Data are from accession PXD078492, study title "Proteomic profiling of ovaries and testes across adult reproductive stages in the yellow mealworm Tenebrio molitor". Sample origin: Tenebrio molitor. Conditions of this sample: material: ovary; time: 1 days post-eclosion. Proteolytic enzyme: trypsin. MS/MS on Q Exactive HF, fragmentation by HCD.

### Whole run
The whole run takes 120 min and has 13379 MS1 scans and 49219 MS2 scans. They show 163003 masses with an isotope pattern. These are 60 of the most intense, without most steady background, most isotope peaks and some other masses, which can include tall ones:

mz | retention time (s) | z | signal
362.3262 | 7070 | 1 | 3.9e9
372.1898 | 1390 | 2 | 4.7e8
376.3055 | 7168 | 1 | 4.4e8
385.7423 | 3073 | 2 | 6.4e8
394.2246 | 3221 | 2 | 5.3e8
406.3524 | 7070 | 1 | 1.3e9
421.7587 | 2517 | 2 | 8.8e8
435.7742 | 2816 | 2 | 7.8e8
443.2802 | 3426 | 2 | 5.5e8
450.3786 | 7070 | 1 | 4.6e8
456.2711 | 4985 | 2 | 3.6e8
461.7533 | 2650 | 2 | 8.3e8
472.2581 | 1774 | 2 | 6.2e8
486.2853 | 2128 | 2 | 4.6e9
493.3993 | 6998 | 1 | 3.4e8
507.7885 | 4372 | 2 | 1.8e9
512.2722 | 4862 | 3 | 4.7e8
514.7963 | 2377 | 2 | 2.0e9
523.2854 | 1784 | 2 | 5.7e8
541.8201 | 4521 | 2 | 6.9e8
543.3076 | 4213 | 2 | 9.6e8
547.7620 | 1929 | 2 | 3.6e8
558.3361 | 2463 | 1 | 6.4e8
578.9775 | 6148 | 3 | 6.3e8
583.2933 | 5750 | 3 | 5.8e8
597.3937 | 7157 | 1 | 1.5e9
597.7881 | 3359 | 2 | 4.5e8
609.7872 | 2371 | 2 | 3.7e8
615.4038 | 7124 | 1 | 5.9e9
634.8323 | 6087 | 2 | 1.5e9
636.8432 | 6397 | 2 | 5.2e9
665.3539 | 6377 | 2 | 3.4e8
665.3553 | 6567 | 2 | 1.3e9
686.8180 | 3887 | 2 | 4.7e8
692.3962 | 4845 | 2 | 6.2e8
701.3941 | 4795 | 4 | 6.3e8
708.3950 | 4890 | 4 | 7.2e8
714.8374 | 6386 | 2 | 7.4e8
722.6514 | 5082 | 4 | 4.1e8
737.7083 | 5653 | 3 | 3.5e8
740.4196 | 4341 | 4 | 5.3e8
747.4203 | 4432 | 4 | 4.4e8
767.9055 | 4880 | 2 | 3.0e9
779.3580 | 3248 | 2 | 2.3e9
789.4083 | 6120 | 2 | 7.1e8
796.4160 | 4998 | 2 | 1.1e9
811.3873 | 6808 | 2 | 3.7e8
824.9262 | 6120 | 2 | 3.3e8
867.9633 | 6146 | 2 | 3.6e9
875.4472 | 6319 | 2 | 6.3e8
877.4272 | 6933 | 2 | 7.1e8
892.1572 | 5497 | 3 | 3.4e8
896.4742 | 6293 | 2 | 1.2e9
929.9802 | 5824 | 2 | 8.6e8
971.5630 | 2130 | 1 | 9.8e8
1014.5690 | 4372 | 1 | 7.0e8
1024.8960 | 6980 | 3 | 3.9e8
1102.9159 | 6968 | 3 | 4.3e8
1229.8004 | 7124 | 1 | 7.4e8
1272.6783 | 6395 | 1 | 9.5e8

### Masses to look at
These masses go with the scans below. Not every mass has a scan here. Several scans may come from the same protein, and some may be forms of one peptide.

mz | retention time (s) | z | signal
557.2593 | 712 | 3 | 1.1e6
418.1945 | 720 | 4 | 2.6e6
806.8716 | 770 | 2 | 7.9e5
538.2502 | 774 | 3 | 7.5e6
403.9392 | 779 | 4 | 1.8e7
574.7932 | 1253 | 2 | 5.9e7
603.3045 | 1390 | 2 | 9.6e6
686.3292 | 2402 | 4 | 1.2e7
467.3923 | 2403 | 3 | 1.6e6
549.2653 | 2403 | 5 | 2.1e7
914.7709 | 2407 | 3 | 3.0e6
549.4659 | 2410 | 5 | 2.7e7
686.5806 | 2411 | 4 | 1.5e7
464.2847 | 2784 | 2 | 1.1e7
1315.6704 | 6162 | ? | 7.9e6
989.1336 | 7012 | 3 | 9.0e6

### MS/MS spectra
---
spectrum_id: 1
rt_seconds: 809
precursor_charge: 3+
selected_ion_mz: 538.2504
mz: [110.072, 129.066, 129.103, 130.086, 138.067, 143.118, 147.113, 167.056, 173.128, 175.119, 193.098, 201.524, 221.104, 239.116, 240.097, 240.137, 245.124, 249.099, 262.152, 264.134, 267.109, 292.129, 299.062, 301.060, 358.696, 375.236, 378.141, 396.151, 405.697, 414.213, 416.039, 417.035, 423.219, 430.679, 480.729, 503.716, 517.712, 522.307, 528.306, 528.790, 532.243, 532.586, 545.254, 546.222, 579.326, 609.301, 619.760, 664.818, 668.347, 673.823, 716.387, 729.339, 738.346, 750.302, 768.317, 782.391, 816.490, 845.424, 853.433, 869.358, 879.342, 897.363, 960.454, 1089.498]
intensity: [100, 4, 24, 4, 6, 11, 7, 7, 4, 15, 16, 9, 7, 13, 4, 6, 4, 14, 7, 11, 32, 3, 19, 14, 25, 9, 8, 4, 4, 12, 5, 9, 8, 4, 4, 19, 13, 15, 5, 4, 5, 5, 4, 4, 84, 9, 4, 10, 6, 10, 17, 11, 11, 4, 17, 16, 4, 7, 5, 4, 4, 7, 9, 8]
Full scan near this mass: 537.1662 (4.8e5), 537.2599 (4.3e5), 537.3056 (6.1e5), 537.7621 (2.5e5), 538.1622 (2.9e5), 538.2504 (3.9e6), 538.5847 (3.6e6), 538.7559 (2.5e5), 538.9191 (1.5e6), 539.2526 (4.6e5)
Assignments: 110.072 is H immonium | 175.119 is y1 | 239.116 is a2 | 245.124 is y2-NH3 | 249.099 is b2-H2O | 262.152 is y2 | 267.109 is b2 | 358.696 is y6^2 | 375.236 is y3 | 378.141 is b3-H2O | 396.151 is b3 | 414.213 is y7-H2O^2 | 423.219 is y7^2 | 480.729 is y8^2 | 517.712 is b8^2 | 522.307 is y4 | 532.243 is prec-H2O^3 | 545.254 is y9^2 | 546.222 is b9^2 | 579.326 is y5 | 609.301 is y10^2 | 619.760 is b10^2 | 664.818 is y11-H2O^2 | 673.823 is y11^2 | 716.387 is y6 | 729.339 is y12-H2O^2 | 738.346 is y12^2 | 750.302 is b6-H2O | 768.317 is b6 | 845.424 is y7 | 879.342 is b7-H2O | 897.363 is b7 | 960.454 is y8 | 1089.498 is y9
Ranking:
#1 HEEKEDEHGFISR [0.99]
Source protein: SHSP domain-containing protein (GEV33_012672, A0A8J6H942)

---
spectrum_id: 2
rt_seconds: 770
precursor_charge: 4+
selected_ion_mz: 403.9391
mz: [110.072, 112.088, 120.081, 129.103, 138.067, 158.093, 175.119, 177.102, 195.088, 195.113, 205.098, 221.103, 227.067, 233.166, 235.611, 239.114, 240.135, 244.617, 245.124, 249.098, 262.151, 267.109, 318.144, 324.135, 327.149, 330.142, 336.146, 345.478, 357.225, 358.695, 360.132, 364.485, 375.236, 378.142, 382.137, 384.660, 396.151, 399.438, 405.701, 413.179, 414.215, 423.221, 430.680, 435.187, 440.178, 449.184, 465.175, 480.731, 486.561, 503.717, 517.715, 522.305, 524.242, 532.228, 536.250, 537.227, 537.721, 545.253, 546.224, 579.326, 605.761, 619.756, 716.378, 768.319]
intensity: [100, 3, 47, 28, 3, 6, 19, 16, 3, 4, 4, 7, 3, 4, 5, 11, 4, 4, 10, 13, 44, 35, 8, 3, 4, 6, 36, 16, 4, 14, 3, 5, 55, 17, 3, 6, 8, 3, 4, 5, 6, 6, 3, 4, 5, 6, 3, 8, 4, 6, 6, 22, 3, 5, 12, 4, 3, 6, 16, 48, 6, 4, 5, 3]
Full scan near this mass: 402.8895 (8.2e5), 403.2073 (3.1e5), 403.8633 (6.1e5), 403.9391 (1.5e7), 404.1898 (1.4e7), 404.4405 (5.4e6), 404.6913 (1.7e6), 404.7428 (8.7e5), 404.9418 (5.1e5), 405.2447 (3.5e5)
Same neutral mass as scan 1, at another charge. Recurring here: scan 1's y3, y4, y5, y6, y6^2, y7^2, y8^2 and y9^2.
Assignments: 110.072 is H immonium | 112.088 is R-NH3 immonium | 120.081 is F immonium | 158.093 is y1-NH3 | 175.119 is y1 | 177.102 is int(GF-CO) | 195.088 is int(HG) | 205.098 is int(GF) | 239.114 is a2 | 245.124 is y2-NH3 | 249.098 is b2-H2O | 262.151 is y2 | 267.109 is b2 | 318.144 is b5-H2O^2 | 327.149 is b5^2 | 345.478 is b8^3 | 357.225 is y3-H2O | 358.695 is y6^2 | 364.485 is b9^3 | 375.236 is y3 | 378.142 is b3-H2O | 382.137 is int(DEH) | 384.660 is b6^2 | 396.151 is b3 | 399.438 is prec-H2O^4 | 414.215 is y7-H2O^2 | 423.221 is y7^2 | 440.178 is b7-H2O^2 | 449.184 is b7^2 | 480.731 is y8^2 | 517.715 is b8^2 | 522.305 is y4 | 524.242 is b4 | 536.250 is y9-H2O^2 | 545.253 is y9^2 | 546.224 is b9^2 | 579.326 is y5 | 619.756 is b10^2 | 716.378 is y6 | 768.319 is b6
Ranking:
#1 HEEKEDEHGFISR [0.99]
Source protein: SHSP domain-containing protein (GEV33_012672, A0A8J6H942)

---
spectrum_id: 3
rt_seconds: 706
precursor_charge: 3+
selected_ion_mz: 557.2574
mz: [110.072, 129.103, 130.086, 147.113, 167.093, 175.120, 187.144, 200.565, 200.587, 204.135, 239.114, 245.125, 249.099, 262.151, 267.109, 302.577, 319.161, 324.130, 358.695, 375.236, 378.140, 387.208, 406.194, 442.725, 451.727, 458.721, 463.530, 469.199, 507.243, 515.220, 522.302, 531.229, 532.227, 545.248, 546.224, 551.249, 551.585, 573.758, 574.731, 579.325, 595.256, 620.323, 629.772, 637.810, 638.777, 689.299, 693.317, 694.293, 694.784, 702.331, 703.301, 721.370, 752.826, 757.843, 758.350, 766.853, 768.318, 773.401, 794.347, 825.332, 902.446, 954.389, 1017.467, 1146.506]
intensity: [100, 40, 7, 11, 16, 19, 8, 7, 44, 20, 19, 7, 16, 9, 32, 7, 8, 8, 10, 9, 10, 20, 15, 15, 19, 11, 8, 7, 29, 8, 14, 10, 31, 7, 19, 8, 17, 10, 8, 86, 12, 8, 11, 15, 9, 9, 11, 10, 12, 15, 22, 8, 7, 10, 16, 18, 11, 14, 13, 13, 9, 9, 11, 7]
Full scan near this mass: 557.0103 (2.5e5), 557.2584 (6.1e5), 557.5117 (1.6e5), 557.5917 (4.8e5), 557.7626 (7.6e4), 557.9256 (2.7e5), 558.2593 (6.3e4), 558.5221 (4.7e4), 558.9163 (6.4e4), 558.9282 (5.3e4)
Compared with scan 1, this peptide measures about 57.02 Da heavier. Shared peaks include that scan's b2, b6, y1, y2, y3, y4 and y5. Shifted by that mass, divided by the ion's charge: scan 1's b8^2 to 546.224, b9^2 to 574.731, y6 to 773.401, y6^2 to 387.208, y7 to 902.446.
Assignments: 110.072 is H immonium | 175.120 is y1 | 239.114 is a2 | 245.125 is y2-NH3 | 249.099 is b2-H2O | 262.151 is y2 | 267.109 is b2 | 324.130 is int(EH[Carbamidomethyl]) | 375.236 is y3 | 378.140 is b3-H2O | 387.208 is y6^2 | 442.725 is y7-H2O^2 | 451.727 is y7^2 | 522.302 is y4 | 546.224 is b8^2 | 551.249 is prec-H2O^3 | 551.585 is prec-NH3^3 | 573.758 is y9^2 | 574.731 is b9^2 | 579.325 is y5 | 637.810 is y10^2 | 693.317 is y11-H2O^2 | 702.331 is y11^2 | 757.843 is y12-H2O^2 | 758.350 is y12-NH3^2 | 766.853 is y12^2 | 768.318 is b6 | 773.401 is y6 | 902.446 is y7 | 1017.467 is y8 | 1146.506 is y9
Ranking:
#1 HEEKEDEH[Carbamidomethyl]GFISR [0.70]
Source protein: SHSP domain-containing protein (GEV33_012672, A0A8J6H942), if the peptide is right

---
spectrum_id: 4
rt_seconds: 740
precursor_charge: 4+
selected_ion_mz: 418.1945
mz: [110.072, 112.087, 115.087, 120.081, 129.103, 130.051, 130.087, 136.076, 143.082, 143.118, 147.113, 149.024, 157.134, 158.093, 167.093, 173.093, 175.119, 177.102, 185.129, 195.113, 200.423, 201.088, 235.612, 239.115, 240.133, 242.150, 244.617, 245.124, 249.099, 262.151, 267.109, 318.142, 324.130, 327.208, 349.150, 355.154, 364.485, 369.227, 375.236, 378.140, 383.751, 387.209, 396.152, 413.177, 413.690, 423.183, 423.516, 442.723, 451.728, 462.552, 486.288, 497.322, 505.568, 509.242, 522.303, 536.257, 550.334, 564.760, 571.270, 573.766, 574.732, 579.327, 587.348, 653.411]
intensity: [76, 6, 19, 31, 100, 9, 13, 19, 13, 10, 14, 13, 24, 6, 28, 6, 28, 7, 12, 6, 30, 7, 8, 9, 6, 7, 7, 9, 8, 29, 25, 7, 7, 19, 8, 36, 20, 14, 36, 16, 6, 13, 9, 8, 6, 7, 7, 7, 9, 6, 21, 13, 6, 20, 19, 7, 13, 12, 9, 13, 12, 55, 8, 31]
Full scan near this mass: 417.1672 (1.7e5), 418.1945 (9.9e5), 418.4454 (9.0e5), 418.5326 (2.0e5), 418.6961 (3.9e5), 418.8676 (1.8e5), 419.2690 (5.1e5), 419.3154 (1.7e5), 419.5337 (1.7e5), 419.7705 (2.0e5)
Against scan 1, the neutral mass is about 57.02 Da heavier. Recurring here: that scan's b2, b3, y1, y2, y3, y4 and y5. Shifted by that mass, divided by the ion's charge: scan 1's b9^2 to 574.732, y6^2 to 387.209, y7^2 to 451.728, y8^2 to 509.242, y9^2 to 573.766.
Assignments: 110.072 is H immonium | 112.087 is R-NH3 immonium | 120.081 is F immonium | 158.093 is y1-NH3 | 175.119 is y1 | 239.115 is a2 | 245.124 is y2-NH3 | 249.099 is b2-H2O | 262.151 is y2 | 267.109 is b2 | 318.142 is b5-H2O^2 | 324.130 is int(EH[Carbamidomethyl]) | 364.485 is b8^3 | 375.236 is y3 | 378.140 is b3-H2O | 387.209 is y6^2 | 396.152 is b3 | 413.690 is prec-H2O^4 | 442.723 is y7-H2O^2 | 451.728 is y7^2 | 509.242 is y8^2 | 522.303 is y4 | 564.760 is y9-H2O^2 | 573.766 is y9^2 | 574.732 is b9^2 | 579.327 is y5
Ranking:
#1 HEEKEDEH[Carbamidomethyl]GFISR [0.70]
Source protein: SHSP domain-containing protein (GEV33_012672, A0A8J6H942), if the peptide is right

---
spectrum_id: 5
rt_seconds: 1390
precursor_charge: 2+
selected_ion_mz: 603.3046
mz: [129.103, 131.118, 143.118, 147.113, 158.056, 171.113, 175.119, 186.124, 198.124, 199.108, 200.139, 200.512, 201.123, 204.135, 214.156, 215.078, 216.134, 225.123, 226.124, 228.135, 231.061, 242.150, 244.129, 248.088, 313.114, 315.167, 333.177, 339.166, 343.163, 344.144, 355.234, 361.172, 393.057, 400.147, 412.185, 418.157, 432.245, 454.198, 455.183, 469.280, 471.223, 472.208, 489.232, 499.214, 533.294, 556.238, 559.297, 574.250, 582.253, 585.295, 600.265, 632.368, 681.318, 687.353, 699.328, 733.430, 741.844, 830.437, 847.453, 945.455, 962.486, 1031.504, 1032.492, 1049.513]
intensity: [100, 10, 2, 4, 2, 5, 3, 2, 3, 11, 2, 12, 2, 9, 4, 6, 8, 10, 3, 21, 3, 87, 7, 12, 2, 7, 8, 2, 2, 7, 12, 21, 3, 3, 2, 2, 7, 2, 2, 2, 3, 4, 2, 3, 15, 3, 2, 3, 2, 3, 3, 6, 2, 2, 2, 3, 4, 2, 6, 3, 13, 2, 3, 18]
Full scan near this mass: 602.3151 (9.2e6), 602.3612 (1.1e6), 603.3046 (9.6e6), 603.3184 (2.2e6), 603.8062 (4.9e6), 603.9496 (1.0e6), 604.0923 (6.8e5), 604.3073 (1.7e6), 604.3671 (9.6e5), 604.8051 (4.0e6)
Assignments: 129.103 is a1 | 147.113 is y1 | 186.124 is y2-H2O | 201.123 is int(TV) | 204.135 is y2 | 216.134 is a2 | 244.129 is b2 | 315.167 is y3-H2O | 333.177 is y3 | 418.157 is int(SDNT) | 432.245 is y4 | 533.294 is y5 | 556.238 is b5-H2O | 574.250 is b5 | 632.368 is y6 | 847.453 is y8 | 945.455 is y9-NH3 | 962.486 is y9 | 1031.504 is y10-H2O | 1032.492 is y10-NH3 | 1049.513 is y10
Ranking:
#1 [Carbamidomethyl]-VSDNTVTVEGK [0.85]
Source protein: SHSP domain-containing protein (GEV33_012672, A0A8J6H942)

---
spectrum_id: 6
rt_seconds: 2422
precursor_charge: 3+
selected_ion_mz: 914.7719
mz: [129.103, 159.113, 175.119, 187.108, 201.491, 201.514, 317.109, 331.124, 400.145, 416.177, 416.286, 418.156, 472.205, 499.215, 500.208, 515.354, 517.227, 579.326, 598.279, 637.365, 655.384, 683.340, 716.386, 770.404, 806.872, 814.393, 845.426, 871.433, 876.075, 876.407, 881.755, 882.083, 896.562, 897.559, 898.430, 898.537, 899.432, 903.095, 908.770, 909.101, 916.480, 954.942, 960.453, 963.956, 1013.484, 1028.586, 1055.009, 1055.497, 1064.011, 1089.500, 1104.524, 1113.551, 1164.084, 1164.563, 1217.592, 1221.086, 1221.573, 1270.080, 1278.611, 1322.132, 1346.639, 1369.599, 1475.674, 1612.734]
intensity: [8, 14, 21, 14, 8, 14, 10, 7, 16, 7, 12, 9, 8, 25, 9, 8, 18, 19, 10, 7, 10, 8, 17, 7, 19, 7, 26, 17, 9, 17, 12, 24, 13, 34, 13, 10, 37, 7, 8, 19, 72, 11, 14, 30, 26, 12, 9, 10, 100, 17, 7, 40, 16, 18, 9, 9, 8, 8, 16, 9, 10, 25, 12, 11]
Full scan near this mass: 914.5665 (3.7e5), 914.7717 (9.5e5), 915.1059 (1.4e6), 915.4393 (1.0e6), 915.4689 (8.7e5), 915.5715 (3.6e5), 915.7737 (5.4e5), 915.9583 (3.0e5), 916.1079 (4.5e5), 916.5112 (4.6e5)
Relative to scan 1, the neutral mass is about 1129.56 Da heavier. Recurring here: that scan's y1, y5, y6, y7, y8 and y9.
Assignments: 159.113 is a2 | 175.119 is y1 | 187.108 is b2 | 317.109 is int(SDN) | 331.124 is int(DNT) | 416.177 is b4 | 418.156 is int(SDNT) | 499.215 is b5-H2O | 517.227 is b5 | 579.326 is y5 | 598.279 is b6-H2O | 716.386 is y6 | 806.872 is y13^2 | 814.393 is y21^3 | 845.426 is y7 | 881.755 is y23^3 | 882.083 is y23^3+i | 899.432 is y15^2 | 908.770 is prec-H2O^3 | 909.101 is prec-NH3^3 | 954.942 is y16-H2O^2 | 960.453 is y8 | 963.956 is y16^2 | 1013.484 is y17^2 | 1055.009 is y18-H2O^2 | 1055.497 is y18-NH3^2 | 1064.011 is y18^2 | 1089.500 is y9 | 1113.551 is y19^2 | 1164.084 is y20^2 | 1217.592 is y10 | 1221.086 is y21^2 | 1270.080 is y22-NH3^2 | 1278.611 is y22^2 | 1322.132 is y23^2 | 1346.639 is y11 | 1475.674 is y12 | 1612.734 is y13
Ranking:
#1 VSDNTVTVEGKHEEKEDEHGFISR [0.99]
Source protein: SHSP domain-containing protein (GEV33_012672, A0A8J6H942)

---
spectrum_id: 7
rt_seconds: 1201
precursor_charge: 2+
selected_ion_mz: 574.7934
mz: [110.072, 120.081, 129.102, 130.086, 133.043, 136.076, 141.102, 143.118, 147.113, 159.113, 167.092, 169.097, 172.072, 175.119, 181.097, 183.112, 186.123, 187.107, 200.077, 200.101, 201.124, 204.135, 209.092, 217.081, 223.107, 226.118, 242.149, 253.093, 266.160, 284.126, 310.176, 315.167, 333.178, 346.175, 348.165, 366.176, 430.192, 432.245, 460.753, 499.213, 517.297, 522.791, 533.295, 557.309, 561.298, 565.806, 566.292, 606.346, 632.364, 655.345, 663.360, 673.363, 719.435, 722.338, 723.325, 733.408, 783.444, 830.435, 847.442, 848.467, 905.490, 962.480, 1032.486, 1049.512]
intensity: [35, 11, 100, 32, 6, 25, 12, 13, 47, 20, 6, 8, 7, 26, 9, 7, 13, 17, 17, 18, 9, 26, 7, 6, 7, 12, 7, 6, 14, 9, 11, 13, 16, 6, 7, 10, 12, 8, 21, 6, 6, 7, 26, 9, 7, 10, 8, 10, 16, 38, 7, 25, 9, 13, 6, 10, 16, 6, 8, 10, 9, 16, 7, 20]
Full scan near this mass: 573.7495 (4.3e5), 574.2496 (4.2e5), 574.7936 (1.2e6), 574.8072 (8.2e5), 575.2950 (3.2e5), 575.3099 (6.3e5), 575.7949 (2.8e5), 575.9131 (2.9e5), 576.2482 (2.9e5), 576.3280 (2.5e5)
Compared with scan 5, the neutral mass is about 57.02 Da lighter. Shared peaks include scan 5's y2, y3, y4, y5, y6, y8, y9 and y10. Moved by the same mass: scan 5's b2 to 187.107.
Assignments: 129.102 is y1-H2O | 130.086 is y1-NH3 | 147.113 is y1 | 159.113 is a2 | 169.097 is b2-H2O | 186.123 is y2-H2O | 187.107 is b2 | 204.135 is y2 | 284.126 is b3-H2O | 315.167 is y3-H2O | 333.178 is y3 | 430.192 is int(DNTV) | 432.245 is y4 | 499.213 is b5-H2O | 533.295 is y5 | 632.364 is y6 | 733.408 is y7 | 830.435 is y8-NH3 | 847.442 is y8 | 962.480 is y9 | 1032.486 is y10-NH3 | 1049.512 is y10
Ranking:
#1 VSDNTVTVEGK [0.99]
Source protein: SHSP domain-containing protein (GEV33_012672, A0A8J6H942)

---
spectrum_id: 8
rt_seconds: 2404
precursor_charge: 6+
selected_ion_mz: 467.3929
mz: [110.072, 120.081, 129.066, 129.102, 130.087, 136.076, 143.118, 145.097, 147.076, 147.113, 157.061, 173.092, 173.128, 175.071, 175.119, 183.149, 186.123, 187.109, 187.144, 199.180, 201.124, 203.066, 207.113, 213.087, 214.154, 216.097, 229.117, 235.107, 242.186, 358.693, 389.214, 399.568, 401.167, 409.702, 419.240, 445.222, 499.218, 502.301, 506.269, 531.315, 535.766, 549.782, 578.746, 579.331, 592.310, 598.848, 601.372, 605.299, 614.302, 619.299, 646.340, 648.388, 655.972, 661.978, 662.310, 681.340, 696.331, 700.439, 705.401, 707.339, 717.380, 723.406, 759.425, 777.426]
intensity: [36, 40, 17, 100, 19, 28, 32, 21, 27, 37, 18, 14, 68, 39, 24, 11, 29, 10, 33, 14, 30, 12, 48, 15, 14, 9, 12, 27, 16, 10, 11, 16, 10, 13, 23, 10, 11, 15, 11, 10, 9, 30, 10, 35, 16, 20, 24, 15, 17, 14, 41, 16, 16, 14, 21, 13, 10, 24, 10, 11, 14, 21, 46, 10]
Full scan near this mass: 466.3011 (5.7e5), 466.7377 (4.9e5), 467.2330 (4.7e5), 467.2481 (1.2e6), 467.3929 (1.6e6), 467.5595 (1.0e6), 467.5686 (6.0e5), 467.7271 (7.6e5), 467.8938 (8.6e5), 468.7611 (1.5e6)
Assignments: no assignments
Ranking: not identified

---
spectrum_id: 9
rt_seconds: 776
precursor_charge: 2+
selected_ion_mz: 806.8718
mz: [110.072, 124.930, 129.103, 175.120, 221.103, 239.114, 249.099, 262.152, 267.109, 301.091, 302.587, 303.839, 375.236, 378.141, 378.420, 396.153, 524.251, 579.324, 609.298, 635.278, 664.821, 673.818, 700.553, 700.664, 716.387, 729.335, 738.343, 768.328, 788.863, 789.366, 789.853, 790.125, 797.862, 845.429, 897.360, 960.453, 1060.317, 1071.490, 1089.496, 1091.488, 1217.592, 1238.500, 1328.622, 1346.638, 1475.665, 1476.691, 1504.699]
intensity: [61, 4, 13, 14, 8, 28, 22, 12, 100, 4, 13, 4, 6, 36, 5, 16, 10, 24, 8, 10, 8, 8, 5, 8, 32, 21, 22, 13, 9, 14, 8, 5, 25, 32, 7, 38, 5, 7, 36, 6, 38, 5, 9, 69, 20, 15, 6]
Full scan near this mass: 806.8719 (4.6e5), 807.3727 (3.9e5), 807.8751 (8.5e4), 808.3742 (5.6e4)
Same neutral mass as scan 1, in a different charge state. Shared peaks include scan 1's y5, y6, y7, y8, y9, y10^2, y11^2 and y12^2.
Assignments: 110.072 is H immonium | 175.120 is y1 | 239.114 is a2 | 249.099 is b2-H2O | 262.152 is y2 | 267.109 is b2 | 375.236 is y3 | 378.141 is b3-H2O | 396.153 is b3 | 524.251 is b4 | 579.324 is y5 | 609.298 is y10^2 | 635.278 is b5-H2O | 664.821 is y11-H2O^2 | 673.818 is y11^2 | 716.387 is y6 | 729.335 is y12-H2O^2 | 738.343 is y12^2 | 768.328 is b6 | 797.862 is prec-H2O^2 | 845.429 is y7 | 897.360 is b7 | 960.453 is y8 | 1071.490 is y9-H2O | 1089.496 is y9 | 1217.592 is y10 | 1238.500 is b10 | 1328.622 is y11-H2O | 1346.638 is y11 | 1475.665 is y12
Ranking:
#1 HEEKEDEHGFISR [0.99]
Source protein: SHSP domain-containing protein (GEV33_012672, A0A8J6H942)

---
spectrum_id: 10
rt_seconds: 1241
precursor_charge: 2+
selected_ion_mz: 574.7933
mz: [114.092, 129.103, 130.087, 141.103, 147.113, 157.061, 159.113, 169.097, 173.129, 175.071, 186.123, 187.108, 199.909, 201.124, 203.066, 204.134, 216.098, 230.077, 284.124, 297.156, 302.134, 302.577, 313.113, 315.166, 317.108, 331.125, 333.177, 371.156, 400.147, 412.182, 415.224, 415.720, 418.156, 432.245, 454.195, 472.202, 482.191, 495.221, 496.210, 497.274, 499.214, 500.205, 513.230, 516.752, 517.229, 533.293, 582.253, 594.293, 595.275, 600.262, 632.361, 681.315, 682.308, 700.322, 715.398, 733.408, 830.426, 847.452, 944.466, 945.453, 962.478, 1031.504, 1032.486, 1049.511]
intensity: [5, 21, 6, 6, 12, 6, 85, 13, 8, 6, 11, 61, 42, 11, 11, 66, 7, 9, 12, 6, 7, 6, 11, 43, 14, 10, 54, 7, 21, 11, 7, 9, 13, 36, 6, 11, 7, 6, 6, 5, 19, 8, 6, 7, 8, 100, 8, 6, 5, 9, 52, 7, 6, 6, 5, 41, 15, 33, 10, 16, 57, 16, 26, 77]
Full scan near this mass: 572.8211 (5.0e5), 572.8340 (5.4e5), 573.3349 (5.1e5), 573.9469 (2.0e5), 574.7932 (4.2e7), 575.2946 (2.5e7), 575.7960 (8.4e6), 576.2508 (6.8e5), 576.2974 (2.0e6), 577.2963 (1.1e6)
The same precursor as scan 7. Recurring here: that scan's y3, y4, y5, y6, y7, y8, y9 and y10.
Assignments: 129.103 is y1-H2O | 130.087 is y1-NH3 | 147.113 is y1 | 159.113 is a2 | 169.097 is b2-H2O | 173.129 is int(TV-CO) | 175.071 is int(SD-CO) | 186.123 is y2-H2O | 187.108 is b2 | 201.124 is int(TV) | 203.066 is int(SD) | 204.134 is y2 | 216.098 is int(NT) | 230.077 is int(DN) | 284.124 is b3-H2O | 302.134 is b3 | 313.113 is int(DNT-H2O) | 315.166 is y3-H2O | 317.108 is int(SDN) | 331.125 is int(DNT) | 333.177 is y3 | 415.720 is y8-NH3^2 | 418.156 is int(SDNT) | 432.245 is y4 | 499.214 is b5-H2O | 517.229 is b5 | 533.293 is y5 | 632.361 is y6 | 715.398 is y7-H2O | 733.408 is y7 | 830.426 is y8-NH3 | 847.452 is y8 | 944.466 is y9-H2O | 945.453 is b9 | 962.478 is y9 | 1031.504 is y10-H2O | 1032.486 is y10-NH3 | 1049.511 is y10
Ranking:
#1 VSDNTVTVEGK [0.99]
Source protein: SHSP domain-containing protein (GEV33_012672, A0A8J6H942)

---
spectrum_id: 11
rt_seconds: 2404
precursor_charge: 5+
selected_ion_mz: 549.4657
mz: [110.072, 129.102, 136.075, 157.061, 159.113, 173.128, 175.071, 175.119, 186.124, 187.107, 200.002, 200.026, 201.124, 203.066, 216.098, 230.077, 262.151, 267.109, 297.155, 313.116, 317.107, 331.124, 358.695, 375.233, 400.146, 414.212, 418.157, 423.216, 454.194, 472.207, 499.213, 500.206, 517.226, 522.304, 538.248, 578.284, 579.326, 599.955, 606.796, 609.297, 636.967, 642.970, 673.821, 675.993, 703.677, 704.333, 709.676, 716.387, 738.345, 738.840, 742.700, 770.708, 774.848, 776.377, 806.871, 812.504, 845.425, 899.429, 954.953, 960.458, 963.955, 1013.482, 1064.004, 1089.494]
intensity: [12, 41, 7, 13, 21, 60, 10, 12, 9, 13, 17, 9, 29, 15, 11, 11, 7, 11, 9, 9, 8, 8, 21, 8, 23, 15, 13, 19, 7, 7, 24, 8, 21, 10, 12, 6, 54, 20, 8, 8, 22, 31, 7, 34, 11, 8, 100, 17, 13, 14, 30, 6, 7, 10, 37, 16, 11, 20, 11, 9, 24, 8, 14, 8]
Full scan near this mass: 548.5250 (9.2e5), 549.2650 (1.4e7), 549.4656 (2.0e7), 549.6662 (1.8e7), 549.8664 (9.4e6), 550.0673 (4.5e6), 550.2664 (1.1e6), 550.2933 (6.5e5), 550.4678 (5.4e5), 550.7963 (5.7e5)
Assignments: 110.072 is H immonium | 159.113 is a2 | 173.128 is int(TV-CO) | 175.071 is int(SD-CO) | 175.119 is y1 | 186.124 is int(GK) | 187.107 is b2 | 201.124 is int(TV) | 203.066 is int(SD) | 216.098 is int(NT) | 230.077 is int(DN) | 262.151 is y2 | 267.109 is int(HE) | 313.116 is int(DNT-H2O) | 317.107 is int(SDN) | 331.124 is int(DNT) | 358.695 is y6^2 | 375.233 is y3 | 414.212 is y7-H2O^2 | 418.157 is int(SDNT) | 423.216 is y7^2 | 499.213 is b5-H2O | 500.206 is b5-NH3 | 517.226 is b5 | 522.304 is y4 | 538.248 is y13^3 | 579.326 is y5 | 599.955 is y15^3 | 609.297 is y10^2 | 642.970 is y16^3 | 673.821 is y11^2 | 675.993 is y17^3 | 709.676 is y18^3 | 716.387 is y6 | 738.345 is y12^2 | 742.700 is y19^3 | 776.377 is y20^3 | 806.871 is y13^2 | 845.425 is y7 | 899.429 is y15^2 | 954.953 is y16-H2O^2 | 960.458 is y8 | 963.955 is y16^2 | 1013.482 is y17^2 | 1064.004 is y18^2 | 1089.494 is y9
Ranking:
#1 VSDNTVTVEGKHEEKEDEHGFISR picked at isotope +1 [0.99]
Source protein: SHSP domain-containing protein (GEV33_012672, A0A8J6H942)

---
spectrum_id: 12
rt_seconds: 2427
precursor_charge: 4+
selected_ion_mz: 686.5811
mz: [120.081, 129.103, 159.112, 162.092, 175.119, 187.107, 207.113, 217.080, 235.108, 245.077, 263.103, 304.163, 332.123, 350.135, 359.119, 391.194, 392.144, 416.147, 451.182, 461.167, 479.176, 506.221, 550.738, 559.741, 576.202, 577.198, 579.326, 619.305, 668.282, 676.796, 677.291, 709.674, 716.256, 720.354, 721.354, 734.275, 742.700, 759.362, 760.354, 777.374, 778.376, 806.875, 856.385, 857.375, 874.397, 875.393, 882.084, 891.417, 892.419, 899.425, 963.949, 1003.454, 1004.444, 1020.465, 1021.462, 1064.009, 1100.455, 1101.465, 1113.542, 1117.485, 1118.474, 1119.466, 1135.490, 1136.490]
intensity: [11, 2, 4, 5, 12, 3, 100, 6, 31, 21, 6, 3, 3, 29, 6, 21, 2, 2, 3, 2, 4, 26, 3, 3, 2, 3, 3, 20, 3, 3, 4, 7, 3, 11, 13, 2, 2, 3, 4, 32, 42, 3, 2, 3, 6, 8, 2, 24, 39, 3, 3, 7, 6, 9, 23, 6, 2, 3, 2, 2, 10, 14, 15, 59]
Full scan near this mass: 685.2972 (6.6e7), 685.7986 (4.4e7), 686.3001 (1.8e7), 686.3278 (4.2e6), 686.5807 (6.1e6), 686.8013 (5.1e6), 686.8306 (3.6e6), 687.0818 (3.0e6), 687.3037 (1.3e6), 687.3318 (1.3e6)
Assignments: 120.081 is F immonium | 159.112 is a2 | 175.119 is y1 | 187.107 is b2 | 579.326 is y5 | 709.674 is y18^3 | 742.700 is y19^3 | 806.875 is y13^2 | 899.425 is y15^2 | 963.949 is y16^2 | 1064.009 is y18^2 | 1113.542 is y19^2
Ranking:
#1 VSDNTVTVEGKHEEKEDEHGFISR picked at isotope +1 [0.85]
Source protein: SHSP domain-containing protein (GEV33_012672, A0A8J6H942)

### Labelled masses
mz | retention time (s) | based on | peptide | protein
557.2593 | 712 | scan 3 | HEEKEDEH[Carbamidomethyl]GFISR (uncertain) | SHSP domain-containing protein (A0A8J6H942), if the peptide is right
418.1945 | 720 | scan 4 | HEEKEDEH[Carbamidomethyl]GFISR (uncertain) | SHSP domain-containing protein (A0A8J6H942), if the peptide is right
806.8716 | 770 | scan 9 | HEEKEDEHGFISR | SHSP domain-containing protein (A0A8J6H942)
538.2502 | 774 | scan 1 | HEEKEDEHGFISR | SHSP domain-containing protein (A0A8J6H942)
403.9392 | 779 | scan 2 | HEEKEDEHGFISR | SHSP domain-containing protein (A0A8J6H942)
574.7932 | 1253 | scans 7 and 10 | VSDNTVTVEGK | SHSP domain-containing protein (A0A8J6H942)
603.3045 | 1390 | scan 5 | [Carbamidomethyl]-VSDNTVTVEGK | SHSP domain-containing protein (A0A8J6H942)
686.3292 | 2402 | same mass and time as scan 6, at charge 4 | VSDNTVTVEGKHEEKEDEHGFISR | SHSP domain-containing protein (A0A8J6H942)
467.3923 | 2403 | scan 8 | unlabelled | -
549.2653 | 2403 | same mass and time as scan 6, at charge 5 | VSDNTVTVEGKHEEKEDEHGFISR | SHSP domain-containing protein (A0A8J6H942)
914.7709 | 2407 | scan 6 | VSDNTVTVEGKHEEKEDEHGFISR | SHSP domain-containing protein (A0A8J6H942)
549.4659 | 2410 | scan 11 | VSDNTVTVEGKHEEKEDEHGFISR picked at isotope +1 | SHSP domain-containing protein (A0A8J6H942)
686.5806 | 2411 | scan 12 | VSDNTVTVEGKHEEKEDEHGFISR picked at isotope +1 | SHSP domain-containing protein (A0A8J6H942)
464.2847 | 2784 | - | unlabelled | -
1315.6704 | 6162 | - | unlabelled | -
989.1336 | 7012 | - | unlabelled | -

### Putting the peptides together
- Scans 1, 2, 5, 6, 7, 9, 10, 11 and 12: 3 peptides of SHSP domain-containing protein (GEV33_012672, A0A8J6H942). These scans cover residues 93-116 of its 185 residues. Scans 3 and 4 may belong here too.